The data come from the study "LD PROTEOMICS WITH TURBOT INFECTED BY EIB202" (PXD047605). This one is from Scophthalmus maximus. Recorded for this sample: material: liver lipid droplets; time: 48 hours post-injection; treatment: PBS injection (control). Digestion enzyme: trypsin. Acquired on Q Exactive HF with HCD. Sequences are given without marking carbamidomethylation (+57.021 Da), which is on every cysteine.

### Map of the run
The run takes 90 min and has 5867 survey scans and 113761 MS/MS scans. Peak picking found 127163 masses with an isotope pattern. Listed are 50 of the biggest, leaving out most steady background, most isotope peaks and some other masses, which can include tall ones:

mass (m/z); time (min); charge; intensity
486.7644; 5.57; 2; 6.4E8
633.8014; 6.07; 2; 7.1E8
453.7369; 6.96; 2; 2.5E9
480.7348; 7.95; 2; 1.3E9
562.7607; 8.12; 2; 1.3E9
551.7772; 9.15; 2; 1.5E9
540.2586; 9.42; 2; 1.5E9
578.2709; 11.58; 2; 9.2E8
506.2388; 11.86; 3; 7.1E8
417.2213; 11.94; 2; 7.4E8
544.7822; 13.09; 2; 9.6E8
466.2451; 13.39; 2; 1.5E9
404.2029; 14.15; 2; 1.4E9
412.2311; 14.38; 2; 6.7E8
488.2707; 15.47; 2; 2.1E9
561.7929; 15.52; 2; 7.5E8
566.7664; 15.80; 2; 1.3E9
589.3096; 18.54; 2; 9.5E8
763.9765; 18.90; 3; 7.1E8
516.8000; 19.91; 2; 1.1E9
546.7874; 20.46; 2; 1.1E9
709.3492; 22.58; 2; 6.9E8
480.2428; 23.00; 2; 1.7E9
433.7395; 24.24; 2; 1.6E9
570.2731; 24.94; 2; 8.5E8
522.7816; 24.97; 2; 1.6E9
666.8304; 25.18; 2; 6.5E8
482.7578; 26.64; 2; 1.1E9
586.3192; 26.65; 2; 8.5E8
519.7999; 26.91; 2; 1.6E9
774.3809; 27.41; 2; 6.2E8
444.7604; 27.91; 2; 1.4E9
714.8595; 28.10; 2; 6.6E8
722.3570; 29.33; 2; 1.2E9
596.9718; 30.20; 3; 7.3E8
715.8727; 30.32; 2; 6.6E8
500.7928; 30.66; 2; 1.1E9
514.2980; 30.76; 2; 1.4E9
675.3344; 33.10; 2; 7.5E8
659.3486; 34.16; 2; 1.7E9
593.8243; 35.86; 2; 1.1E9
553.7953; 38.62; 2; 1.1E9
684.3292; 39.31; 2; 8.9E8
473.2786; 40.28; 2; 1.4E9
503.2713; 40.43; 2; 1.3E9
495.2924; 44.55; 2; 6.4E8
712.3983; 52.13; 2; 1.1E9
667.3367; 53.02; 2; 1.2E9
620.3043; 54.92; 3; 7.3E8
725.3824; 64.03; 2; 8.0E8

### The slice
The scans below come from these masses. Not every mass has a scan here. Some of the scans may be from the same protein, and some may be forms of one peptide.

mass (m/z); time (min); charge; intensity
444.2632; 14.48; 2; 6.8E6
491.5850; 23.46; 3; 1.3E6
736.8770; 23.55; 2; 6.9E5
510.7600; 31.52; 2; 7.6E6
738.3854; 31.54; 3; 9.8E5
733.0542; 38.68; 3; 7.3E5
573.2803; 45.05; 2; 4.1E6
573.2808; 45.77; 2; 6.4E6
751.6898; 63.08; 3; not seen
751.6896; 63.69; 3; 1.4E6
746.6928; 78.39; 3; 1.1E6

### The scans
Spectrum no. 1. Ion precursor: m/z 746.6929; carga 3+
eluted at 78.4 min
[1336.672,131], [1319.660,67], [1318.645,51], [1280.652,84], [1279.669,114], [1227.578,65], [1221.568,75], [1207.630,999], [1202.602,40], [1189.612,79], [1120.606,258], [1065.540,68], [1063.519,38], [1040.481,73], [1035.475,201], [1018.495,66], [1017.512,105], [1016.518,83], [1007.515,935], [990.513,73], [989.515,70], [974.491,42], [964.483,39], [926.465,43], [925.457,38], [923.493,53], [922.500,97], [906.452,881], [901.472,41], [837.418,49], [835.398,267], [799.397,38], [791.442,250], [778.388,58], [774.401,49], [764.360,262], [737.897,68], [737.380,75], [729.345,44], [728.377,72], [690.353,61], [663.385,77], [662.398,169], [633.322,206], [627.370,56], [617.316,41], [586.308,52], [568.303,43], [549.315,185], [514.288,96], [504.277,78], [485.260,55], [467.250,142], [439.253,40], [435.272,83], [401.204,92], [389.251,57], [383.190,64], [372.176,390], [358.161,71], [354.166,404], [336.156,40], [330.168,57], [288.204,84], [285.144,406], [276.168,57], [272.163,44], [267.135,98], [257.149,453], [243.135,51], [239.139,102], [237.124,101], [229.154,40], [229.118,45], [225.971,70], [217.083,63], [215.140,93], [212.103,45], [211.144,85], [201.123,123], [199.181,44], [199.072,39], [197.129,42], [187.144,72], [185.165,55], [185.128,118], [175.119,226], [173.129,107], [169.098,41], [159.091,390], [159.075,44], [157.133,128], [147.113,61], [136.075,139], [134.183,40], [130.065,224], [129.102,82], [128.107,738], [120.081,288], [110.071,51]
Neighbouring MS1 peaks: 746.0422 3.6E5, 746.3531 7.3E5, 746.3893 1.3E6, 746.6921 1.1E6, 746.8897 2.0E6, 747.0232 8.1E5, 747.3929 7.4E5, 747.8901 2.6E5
Peak assignments: 175.119 y(1) +R; 276.168 y(2) +T; 389.251 y(3) +L; 504.277 y(4) +D; 633.322 y(5) +E; 764.360 y(6) +M; 835.398 y(7) +A; 906.452 y(8) +A; 1035.475 y(9) +E; 1221.568 y(10) +W; 185.128 b(2) +LA; 272.163 b(3) +S; 401.204 b(4) +E; 514.288 b(5) +I; 627.370 b(6) +L; 774.401 b(7) +M(+15.99); 1016.518 b(9) +QN; 1202.602 b(10) +W; 383.190 b(4)-18; 157.133 a(2); 330.168 int. SEI; 358.161 int. EDL; 159.091 W immonium
Best hit: LASEILM(+15.99)QNWEAAMEDLTR via the M+1 peak (99%)
Source protein: Eukaryotic translation initiation factor 3 subunit E (eif3ea, A0A8D3C1J6)

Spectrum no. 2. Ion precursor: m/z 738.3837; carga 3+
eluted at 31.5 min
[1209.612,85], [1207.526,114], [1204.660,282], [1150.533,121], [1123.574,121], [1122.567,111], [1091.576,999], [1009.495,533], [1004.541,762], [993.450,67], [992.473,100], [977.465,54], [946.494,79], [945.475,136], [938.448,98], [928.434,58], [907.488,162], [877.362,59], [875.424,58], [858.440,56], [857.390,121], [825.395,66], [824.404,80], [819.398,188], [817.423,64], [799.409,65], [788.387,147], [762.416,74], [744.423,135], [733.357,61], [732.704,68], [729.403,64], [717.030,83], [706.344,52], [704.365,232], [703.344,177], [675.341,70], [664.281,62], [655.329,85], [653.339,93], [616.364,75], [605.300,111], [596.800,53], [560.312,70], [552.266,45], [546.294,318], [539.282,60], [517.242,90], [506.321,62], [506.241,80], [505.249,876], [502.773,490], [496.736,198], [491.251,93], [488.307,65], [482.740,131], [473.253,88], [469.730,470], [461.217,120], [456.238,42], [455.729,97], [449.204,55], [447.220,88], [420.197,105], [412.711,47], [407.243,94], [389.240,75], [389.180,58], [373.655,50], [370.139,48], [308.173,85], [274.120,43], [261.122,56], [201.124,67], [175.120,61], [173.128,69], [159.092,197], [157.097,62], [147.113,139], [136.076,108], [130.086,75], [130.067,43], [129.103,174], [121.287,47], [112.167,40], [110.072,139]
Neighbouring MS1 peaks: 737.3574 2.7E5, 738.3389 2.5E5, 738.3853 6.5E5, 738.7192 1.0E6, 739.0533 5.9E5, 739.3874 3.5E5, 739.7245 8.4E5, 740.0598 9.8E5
Peak assignments: 147.113 y(1) +K; 389.240 y(3) +IE; 488.307 y(4) +V; 616.364 y(5) +Q; 744.423 y(6) +Q; 907.488 y(7) +Y; 1004.541 y(8) +P; 502.773 y(8)^2; 1091.576 y(9) +S; 546.294 y(9)^2; 1204.660 y(10) +I; 308.173 b(3) +LGH; 407.243 b(4) +V; 653.339 b(6) +VM(+15.99); 824.404 b(8) +GN; 412.711 b(8)^2; 938.448 b(9) +N; 469.730 b(9)^2; 1009.495 b(10) +A; 505.249 b(10)^2; 1122.567 b(11) +I; 1209.612 b(12) +S; 605.300 b(12)^2; 799.409 b(15)^2 +PYQ; 129.103 y(1)-18; 130.086 y(1)-17; 130.067 y(2)-17^2; 461.217 b(9)-17^2; 992.473 b(10)-17; 496.736 b(10)-17^2; 596.800 b(12)-17^2; 732.704 precursor-17^3; 173.128 int. IS-28; 201.124 int. IS; 261.122 int. PY; 389.180 int. PYQ; 517.242 int. PYQQ; 110.072 H immonium; 136.076 Y immonium; 1123.574 b(11) isotope
Best hit: LGHVVM(+15.99)GNNAISPYQQVIEK (99%)
Source protein: Eukaryotic translation initiation factor 3 subunit E (eif3ea, A0A8D3C1J6)

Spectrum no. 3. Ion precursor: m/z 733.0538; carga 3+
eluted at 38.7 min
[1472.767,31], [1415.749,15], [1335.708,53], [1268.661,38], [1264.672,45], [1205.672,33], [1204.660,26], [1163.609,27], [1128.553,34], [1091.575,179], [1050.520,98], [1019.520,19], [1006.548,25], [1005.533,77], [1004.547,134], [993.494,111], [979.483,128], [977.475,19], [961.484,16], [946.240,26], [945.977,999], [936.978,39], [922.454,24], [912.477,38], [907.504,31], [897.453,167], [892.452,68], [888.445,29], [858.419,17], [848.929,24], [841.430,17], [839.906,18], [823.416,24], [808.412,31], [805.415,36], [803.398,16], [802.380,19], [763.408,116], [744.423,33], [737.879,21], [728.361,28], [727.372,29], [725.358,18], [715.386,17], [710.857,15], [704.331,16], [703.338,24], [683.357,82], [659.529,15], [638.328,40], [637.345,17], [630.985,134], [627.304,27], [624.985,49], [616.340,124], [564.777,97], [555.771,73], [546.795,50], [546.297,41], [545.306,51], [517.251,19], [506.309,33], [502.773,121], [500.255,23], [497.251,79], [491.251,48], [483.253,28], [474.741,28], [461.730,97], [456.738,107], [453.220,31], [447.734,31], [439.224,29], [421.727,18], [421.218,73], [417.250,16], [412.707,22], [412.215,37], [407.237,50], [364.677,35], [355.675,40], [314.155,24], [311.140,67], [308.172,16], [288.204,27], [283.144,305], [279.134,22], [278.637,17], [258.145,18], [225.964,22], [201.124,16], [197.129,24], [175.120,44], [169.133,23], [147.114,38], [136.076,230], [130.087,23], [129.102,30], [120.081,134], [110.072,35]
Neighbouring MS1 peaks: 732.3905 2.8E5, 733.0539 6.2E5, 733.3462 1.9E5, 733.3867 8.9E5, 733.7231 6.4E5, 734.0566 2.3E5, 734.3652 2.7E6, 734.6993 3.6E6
Relative to scan 2, this peptide measures about 15.99 Da lighter. Recurring here: that scan's y(1), y(6), y(7), y(8), y(8)^2, y(9), y(9)^2 and y(10). Shifted by that mass, divided by the ion's charge: scan 2's b(6) to 637.345, b(8) to 808.412, b(9) to 922.454, b(9)^2 to 461.730, b(10) to 993.494.
Peak assignments: 147.114 y(1) +K; 744.423 y(6); 907.504 y(7) +Y; 1004.547 y(8) +P; 502.773 y(8)^2; 1091.575 y(9) +S; 546.297 y(9)^2; 1204.660 y(10) +I; 308.172 b(3) +LGH; 407.237 b(4) +V; 506.309 b(5) +V; 637.345 b(6) +M; 808.412 b(8) +GN; 922.454 b(9) +N; 461.730 b(9)^2; 993.494 b(10) +A; 497.251 b(10)^2; 727.372 b(14)^2; 961.484 b(18)^2; 129.102 y(1)-18; 130.087 y(1)-17; 258.145 y(2)-18; 936.978 y(17)-17^2; 453.220 b(9)-17^2; 110.072 H immonium; 136.076 Y immonium; 546.795 y(9)^2 isotope; 1205.672 y(10) isotope
Best hit: LGHVVMGNNAISPYQQVIEK (99%)
Source protein: Eukaryotic translation initiation factor 3 subunit E (eif3ea, A0A8D3C1J6)

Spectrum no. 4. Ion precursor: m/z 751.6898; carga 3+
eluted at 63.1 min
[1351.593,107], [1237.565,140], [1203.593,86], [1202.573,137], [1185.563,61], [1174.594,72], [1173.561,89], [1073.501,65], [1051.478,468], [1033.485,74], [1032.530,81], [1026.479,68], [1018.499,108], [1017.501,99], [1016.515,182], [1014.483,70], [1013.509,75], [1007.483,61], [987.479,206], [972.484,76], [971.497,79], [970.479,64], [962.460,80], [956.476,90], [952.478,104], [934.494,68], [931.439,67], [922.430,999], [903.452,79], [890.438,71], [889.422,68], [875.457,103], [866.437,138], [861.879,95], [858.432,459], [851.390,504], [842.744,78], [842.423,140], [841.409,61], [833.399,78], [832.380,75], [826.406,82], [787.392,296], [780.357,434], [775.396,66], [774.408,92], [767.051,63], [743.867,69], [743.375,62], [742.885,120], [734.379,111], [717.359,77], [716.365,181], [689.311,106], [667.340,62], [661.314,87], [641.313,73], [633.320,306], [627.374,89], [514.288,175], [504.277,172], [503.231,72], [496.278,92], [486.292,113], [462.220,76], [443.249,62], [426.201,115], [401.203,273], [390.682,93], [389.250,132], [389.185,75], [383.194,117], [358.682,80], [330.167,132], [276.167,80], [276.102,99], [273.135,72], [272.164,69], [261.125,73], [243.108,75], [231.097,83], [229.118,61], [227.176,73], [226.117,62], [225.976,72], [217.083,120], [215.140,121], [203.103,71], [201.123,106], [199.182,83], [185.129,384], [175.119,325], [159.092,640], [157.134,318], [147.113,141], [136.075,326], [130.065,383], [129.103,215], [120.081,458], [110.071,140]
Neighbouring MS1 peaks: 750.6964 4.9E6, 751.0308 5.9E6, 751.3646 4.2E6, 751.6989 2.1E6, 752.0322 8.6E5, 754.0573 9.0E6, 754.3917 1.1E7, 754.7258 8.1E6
Peak assignments: 175.119 y(1) +R; 276.167 y(2) +T; 389.250 y(3) +L; 504.277 y(4) +D; 633.320 y(5) +E; 780.357 y(6) +M(+15.99); 390.682 y(6)^2; 851.390 y(7) +A; 426.201 y(7)^2; 922.430 y(8) +A; 1051.478 y(9) +E; 1237.565 y(10) +W; 1351.593 y(11) +N; 185.129 b(2) +LA; 272.164 b(3) +S; 401.203 b(4) +E; 514.288 b(5) +I; 627.374 b(6) +L; 774.408 b(7) +M(+15.99); 1016.515 b(9) +QN; 1202.573 b(10) +W; 358.682 y(6)-64^2; 787.392 y(7)-64; 858.432 y(8)-64; 987.479 y(9)-64; 1173.561 y(10)-64; 861.879 y(14)-17^2; 383.194 b(4)-18; 496.278 b(5)-18; 1185.563 b(10)-17; 157.134 a(2); 486.292 a(5); 1174.594 a(10); 199.182 int. IL-28; 201.123 int. DL-28; 215.140 int. LT; 217.083 int. SE; 227.176 int. IL; 229.118 int. DL; 243.108 int. QN; 261.125 int. LM(+15.99); 276.102 int. M(+15.99)Q; 330.167 int. SEI; 389.185 int. LM(+15.99)Q; 443.249 int. SEIL; 503.231 int. LM(+15.99)QN; 159.092 W immonium
Best hit: LASEILM(+15.99)QNWEAAM(+15.99)EDLTR (99%)
Source protein: Eukaryotic translation initiation factor 3 subunit E (eif3ea, A0A8D3C1J6)

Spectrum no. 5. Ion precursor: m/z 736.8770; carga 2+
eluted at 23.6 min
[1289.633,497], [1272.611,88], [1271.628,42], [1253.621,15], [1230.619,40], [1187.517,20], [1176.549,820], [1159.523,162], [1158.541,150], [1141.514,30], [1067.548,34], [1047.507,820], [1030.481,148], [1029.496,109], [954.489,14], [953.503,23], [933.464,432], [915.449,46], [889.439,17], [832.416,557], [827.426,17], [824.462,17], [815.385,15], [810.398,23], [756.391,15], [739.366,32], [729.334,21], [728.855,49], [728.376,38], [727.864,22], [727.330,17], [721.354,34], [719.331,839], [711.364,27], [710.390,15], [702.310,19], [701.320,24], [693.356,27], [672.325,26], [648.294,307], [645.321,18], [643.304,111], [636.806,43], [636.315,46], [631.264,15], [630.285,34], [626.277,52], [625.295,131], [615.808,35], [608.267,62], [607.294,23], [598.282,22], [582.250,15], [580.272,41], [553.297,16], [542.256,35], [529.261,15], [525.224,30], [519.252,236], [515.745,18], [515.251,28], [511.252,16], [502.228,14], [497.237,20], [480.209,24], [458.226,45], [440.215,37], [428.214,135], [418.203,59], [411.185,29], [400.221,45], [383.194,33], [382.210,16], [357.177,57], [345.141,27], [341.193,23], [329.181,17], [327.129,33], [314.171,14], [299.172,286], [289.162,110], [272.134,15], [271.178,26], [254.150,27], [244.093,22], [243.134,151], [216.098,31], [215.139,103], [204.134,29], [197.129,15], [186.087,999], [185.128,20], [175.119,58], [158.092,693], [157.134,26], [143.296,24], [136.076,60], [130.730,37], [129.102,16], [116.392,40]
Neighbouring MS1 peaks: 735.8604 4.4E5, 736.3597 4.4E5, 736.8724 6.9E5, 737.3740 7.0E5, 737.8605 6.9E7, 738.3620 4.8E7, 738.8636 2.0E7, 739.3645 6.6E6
Peak assignments: 204.134 y(2) +GK; 341.193 y(3) +H; 824.462 y(7); 953.503 y(8) +E; 1067.548 y(9) +N; 1230.619 y(10) +Y; 615.808 y(10)^2; 243.134 b(2) +EI; 129.102 y(1)-18; 607.294 y(10)-17^2; 502.228 b(4)-18; 215.139 a(2); 727.864 precursor-18^2; 136.076 Y immonium
Best hit: EIYNEQELLHGK (90%)
Source protein: Eukaryotic translation initiation factor 3 subunit E (eif3ea, A0A8D3C1J6)

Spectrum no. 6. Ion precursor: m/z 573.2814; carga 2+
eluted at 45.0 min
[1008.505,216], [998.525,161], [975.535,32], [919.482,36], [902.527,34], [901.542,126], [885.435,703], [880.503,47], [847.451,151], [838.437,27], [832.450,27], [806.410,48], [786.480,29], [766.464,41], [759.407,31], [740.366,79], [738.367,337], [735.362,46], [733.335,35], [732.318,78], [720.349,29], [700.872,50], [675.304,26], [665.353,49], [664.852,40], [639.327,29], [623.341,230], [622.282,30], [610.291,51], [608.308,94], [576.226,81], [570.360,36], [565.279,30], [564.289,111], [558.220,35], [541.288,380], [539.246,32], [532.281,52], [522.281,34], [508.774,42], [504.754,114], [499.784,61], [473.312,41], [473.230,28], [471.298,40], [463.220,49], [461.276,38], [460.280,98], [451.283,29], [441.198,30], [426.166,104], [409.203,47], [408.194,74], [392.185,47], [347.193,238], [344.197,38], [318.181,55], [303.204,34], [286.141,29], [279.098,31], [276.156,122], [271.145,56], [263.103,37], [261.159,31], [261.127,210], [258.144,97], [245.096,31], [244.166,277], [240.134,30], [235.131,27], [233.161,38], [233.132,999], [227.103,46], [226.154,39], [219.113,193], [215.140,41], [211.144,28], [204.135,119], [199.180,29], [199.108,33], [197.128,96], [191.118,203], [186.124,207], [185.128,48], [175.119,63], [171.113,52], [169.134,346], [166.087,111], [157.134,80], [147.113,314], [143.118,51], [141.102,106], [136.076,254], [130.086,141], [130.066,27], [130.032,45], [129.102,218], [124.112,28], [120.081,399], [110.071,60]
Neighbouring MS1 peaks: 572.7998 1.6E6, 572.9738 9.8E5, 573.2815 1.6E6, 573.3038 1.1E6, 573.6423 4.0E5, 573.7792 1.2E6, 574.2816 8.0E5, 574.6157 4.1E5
Peak assignments: 147.113 y(1) +K; 276.156 y(2) +E; 347.193 y(3) +A; 460.280 y(4) +L; 623.341 y(5) +Y; 738.367 y(6) +D; 885.435 y(7) +F; 998.525 y(8) +L; 261.127 b(2) +M(+15.99)L; 408.194 b(3) +F; 129.102 y(1)-18; 130.086 y(1)-17; 258.144 y(2)-18; 197.128 b(2)-64; 344.197 b(3)-64; 806.410 b(7)-64; 233.132 a(2); 157.134 int. LA-28; 185.128 int. LA; 261.159 int. LF; 263.103 int. FD; 279.098 int. DY; 392.185 int. DYL; 426.166 int. FDY; 463.220 int. DYLA; 120.081 F immonium; 136.076 Y immonium
Best hit: M(+15.99)LFDYLAEK (99%)
Source protein: Eukaryotic translation initiation factor 3 subunit E (eif3ea, A0A8D3C1J6)

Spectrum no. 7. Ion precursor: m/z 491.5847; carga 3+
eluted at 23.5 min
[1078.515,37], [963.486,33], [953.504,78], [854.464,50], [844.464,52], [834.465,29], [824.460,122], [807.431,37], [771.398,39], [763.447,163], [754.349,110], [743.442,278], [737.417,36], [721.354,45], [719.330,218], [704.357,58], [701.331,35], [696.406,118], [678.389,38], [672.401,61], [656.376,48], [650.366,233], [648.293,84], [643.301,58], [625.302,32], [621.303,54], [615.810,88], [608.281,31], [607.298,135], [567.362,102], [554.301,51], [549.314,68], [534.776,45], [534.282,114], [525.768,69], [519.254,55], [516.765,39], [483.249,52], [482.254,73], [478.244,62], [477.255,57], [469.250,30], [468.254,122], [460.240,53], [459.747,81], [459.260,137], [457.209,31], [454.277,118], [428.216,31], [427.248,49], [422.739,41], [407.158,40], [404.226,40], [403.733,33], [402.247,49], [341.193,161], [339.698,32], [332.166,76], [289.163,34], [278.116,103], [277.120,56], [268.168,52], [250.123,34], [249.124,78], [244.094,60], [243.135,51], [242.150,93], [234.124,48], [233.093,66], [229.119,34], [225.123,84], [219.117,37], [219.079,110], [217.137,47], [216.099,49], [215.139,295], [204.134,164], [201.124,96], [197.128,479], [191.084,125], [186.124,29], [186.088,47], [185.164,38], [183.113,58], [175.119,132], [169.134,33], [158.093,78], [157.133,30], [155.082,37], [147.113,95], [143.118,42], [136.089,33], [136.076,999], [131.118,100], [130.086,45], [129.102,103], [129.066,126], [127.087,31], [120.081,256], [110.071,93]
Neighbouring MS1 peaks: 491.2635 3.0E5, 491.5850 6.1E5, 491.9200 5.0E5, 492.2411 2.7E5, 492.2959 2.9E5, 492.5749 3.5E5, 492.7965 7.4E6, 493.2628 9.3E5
Same neutral mass as scan 5, at another charge and at about the same time. Shared peaks include scan 5's b(2), y(2), y(3), y(7), y(8) and y(10)^2.
Peak assignments: 147.113 y(1) +K; 204.134 y(2) +G; 341.193 y(3) +H; 454.277 y(4) +L; 567.362 y(5) +L; 696.406 y(6) +E; 824.460 y(7) +Q; 953.504 y(8) +E; 477.255 y(8)^2; 534.282 y(9)^2 +N; 615.810 y(10)^2 +Y; 243.135 b(2) +EI; 129.102 y(1)-18; 130.086 y(1)-17; 186.124 y(2)-18; 678.389 y(6)-18; 339.698 y(6)-18^2; 807.431 y(7)-17; 403.733 y(7)-18^2; 404.226 y(7)-17^2; 468.254 y(8)-18^2; 525.768 y(9)-17^2; 607.298 y(10)-17^2; 225.123 b(2)-18; 215.139 a(2); 407.158 int. YNE; 110.071 H immonium; 136.076 Y immonium
Best hit: EIYNEQELLHGK (99%)
Source protein: Eukaryotic translation initiation factor 3 subunit E (eif3ea, A0A8D3C1J6)

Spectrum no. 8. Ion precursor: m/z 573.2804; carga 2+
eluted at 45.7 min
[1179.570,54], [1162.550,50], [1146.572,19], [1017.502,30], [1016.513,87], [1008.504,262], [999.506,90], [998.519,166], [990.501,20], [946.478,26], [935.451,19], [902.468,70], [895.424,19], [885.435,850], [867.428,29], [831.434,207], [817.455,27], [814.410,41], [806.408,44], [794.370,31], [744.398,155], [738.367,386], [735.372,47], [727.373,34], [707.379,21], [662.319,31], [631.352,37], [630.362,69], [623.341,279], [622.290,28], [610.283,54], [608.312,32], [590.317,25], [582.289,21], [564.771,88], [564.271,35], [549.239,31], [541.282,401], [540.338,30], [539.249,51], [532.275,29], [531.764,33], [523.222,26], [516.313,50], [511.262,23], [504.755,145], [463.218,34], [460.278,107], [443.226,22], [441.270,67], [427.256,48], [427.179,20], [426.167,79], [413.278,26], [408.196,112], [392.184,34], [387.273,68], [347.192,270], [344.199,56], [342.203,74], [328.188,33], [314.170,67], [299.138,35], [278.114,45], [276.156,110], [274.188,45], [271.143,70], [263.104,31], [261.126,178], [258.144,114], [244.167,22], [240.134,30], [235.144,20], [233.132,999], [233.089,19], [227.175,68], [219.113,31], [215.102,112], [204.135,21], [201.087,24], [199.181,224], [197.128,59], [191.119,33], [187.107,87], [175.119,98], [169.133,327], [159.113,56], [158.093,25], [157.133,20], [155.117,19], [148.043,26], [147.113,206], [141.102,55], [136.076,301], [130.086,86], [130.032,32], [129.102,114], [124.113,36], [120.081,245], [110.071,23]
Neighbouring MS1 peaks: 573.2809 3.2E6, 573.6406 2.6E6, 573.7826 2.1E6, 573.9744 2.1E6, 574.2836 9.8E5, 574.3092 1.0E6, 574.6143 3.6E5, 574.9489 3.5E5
The same precursor as scan 6. Shared peaks include scan 6's y(1), y(2), y(3), y(4), y(5), y(6), y(7) and y(8).
Peak assignments: 147.113 y(1) +K; 276.156 y(2) +E; 347.192 y(3) +A; 460.278 y(4) +L; 623.341 y(5) +Y; 738.367 y(6) +D; 885.435 y(7) +F; 443.226 y(7)^2; 998.519 y(8) +L; 261.126 b(2) +M(+15.99)L; 408.196 b(3) +F; 523.222 b(4) +D; 129.102 y(1)-18; 130.086 y(1)-17; 258.144 y(2)-18; 867.428 y(7)-18; 197.128 b(2)-64; 344.199 b(3)-64; 622.290 b(5)-64; 735.372 b(6)-64; 806.408 b(7)-64; 935.451 b(8)-64; 233.132 a(2); 541.282 precursor-64^2; 564.271 precursor-18^2; 564.771 precursor-17^2; 201.087 int. AE; 263.104 int. FD; 314.170 int. LAE; 392.184 int. DYL; 426.167 int. FDY; 463.218 int. DYLA; 539.249 int. LFDY; 120.081 F immonium; 136.076 Y immonium
Best hit: M(+15.99)LFDYLAEK (99%)
Source protein: Eukaryotic translation initiation factor 3 subunit E (eif3ea, A0A8D3C1J6)

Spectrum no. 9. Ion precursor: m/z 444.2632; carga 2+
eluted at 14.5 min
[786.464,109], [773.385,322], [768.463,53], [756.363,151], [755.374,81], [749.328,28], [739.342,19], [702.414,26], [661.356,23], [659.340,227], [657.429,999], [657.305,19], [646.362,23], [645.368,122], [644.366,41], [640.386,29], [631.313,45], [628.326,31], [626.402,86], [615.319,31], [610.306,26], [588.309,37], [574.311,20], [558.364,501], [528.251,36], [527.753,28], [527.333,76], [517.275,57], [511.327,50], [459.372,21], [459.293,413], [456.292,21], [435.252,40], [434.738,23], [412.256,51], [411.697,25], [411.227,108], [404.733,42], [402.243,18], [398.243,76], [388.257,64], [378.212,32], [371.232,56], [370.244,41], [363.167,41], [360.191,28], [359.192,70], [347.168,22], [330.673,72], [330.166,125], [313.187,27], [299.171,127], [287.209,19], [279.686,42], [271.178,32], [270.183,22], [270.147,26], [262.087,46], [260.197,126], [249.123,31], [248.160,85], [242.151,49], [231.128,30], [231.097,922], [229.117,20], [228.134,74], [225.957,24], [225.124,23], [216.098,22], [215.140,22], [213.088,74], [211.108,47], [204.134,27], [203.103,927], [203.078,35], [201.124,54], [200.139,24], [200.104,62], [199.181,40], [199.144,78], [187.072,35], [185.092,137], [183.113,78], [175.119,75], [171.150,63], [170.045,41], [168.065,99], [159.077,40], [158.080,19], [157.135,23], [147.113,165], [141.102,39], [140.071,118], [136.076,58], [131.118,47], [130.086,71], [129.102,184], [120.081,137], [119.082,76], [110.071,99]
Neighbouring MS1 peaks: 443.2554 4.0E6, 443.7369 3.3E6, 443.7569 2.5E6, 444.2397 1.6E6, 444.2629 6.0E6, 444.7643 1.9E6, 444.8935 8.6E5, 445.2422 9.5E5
Peak assignments: 147.113 y(1) +K; 260.197 y(2) +L; 388.257 y(3) +Q; 459.293 y(4) +A; 558.364 y(5) +V; 279.686 y(5)^2; 657.429 y(6) +V; 786.464 y(7) +E; 231.097 b(2) +TE; 330.166 b(3) +V; 628.326 b(6) +VAQ; 129.102 y(1)-18; 130.086 y(1)-17; 370.244 y(3)-18; 371.232 y(3)-17; 768.463 y(7)-18; 213.088 b(2)-18; 411.227 b(4)-18; 203.103 a(2); 435.252 precursor-18^2; 171.150 int. VV-28; 199.144 int. VV; 200.104 int. AQ; 201.124 int. EV-28; 211.108 int. EV-18; 229.117 int. EV; 242.151 int. QL; 270.183 int. VVA; 299.171 int. VAQ; 313.187 int. AQL; 398.243 int. VVAQ; 412.256 int. VAQL
Best hit: TEVVAQLK (99%)
Source protein: Eukaryotic translation initiation factor 3 subunit E (eif3ea, A0A8D3C1J6)

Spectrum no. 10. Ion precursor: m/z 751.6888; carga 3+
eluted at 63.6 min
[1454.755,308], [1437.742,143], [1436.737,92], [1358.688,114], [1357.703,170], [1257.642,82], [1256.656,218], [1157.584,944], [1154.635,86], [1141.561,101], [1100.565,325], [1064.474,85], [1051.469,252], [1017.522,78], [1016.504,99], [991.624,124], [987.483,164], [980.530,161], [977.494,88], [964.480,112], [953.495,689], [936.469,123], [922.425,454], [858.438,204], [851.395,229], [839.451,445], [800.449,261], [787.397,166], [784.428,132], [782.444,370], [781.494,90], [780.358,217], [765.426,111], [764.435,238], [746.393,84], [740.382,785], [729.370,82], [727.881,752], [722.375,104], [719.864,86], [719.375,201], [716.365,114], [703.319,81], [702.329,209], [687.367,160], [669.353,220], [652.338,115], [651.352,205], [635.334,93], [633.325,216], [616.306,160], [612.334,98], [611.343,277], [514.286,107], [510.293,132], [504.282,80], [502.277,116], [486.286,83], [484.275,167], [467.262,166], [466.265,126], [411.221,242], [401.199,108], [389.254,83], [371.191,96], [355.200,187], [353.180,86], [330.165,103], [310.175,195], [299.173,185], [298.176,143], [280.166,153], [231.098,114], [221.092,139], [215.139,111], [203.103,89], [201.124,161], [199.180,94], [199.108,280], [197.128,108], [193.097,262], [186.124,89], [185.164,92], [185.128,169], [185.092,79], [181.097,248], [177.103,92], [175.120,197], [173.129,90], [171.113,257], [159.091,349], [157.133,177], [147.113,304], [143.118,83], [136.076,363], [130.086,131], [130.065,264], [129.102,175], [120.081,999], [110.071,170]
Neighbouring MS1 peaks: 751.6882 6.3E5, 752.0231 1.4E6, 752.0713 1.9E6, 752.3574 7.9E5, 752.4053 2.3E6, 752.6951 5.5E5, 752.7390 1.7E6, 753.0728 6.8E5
Same precursor as scan 4. The peaks in common include scan 4's y(1), y(3), y(4), y(5), y(6), y(7), y(8) and y(9).
Peak assignments: 175.120 y(1) +R; 389.254 y(3) +LT; 504.282 y(4) +D; 633.325 y(5) +E; 780.358 y(6) +M(+15.99); 851.395 y(7) +A; 922.425 y(8) +A; 1051.469 y(9) +E; 185.128 b(2) +LA; 401.199 b(4) +SE; 514.286 b(5) +I; 1016.504 b(9); 186.124 y(3)-18^2; 616.306 y(5)-17; 787.397 y(7)-64; 858.438 y(8)-64; 157.133 a(2); 159.091 W immonium
Best hit: LASEILM(+15.99)QNWEAAM(+15.99)EDLTR (99%)
Source protein: Eukaryotic translation initiation factor 3 subunit E (eif3ea, A0A8D3C1J6)
Probably mixed in: LGQSVTTIPTVGFNVETVTYK, 3+, precursor 752.07. Ions: 147.113 y(1); 171.113 b(2); 299.173 b(3); 310.175 y(2); 411.221 y(3); 510.293 y(4); 611.343 y(5); 687.367 b(7); 740.382 y(6); 800.449 b(8); 839.451 y(7); 953.495 y(8); 1100.565 y(9); 1154.635 b(12); 1157.584 y(10); 1256.656 y(11); 1357.703 y(12); 1454.755 y(13)

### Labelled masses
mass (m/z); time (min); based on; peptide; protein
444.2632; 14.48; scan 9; TEVVAQLK; eif3ea
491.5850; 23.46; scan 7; EIYNEQELLHGK; eif3ea
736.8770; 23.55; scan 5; EIYNEQELLHGK; eif3ea
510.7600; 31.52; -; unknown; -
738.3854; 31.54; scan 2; LGHVVM(+15.99)GNNAISPYQQVIEK; eif3ea
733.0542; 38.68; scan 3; LGHVVMGNNAISPYQQVIEK; eif3ea
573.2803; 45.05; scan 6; M(+15.99)LFDYLAEK; eif3ea
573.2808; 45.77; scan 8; M(+15.99)LFDYLAEK; eif3ea
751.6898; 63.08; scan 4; LASEILM(+15.99)QNWEAAM(+15.99)EDLTR; eif3ea
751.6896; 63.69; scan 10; LASEILM(+15.99)QNWEAAM(+15.99)EDLTR; eif3ea
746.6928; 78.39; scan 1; LASEILM(+15.99)QNWEAAMEDLTR via the M+1 peak; eif3ea

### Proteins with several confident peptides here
- Scans 1, 2, 3, 4, 5, 6, 7, 8, 9 and 10: 5 peptides of Eukaryotic translation initiation factor 3 subunit E (eif3ea, A0A8D3C1J6). These scans cover residues 30-41, 76-83, 113-121, 174-192 and 389-408 of its 463 residues.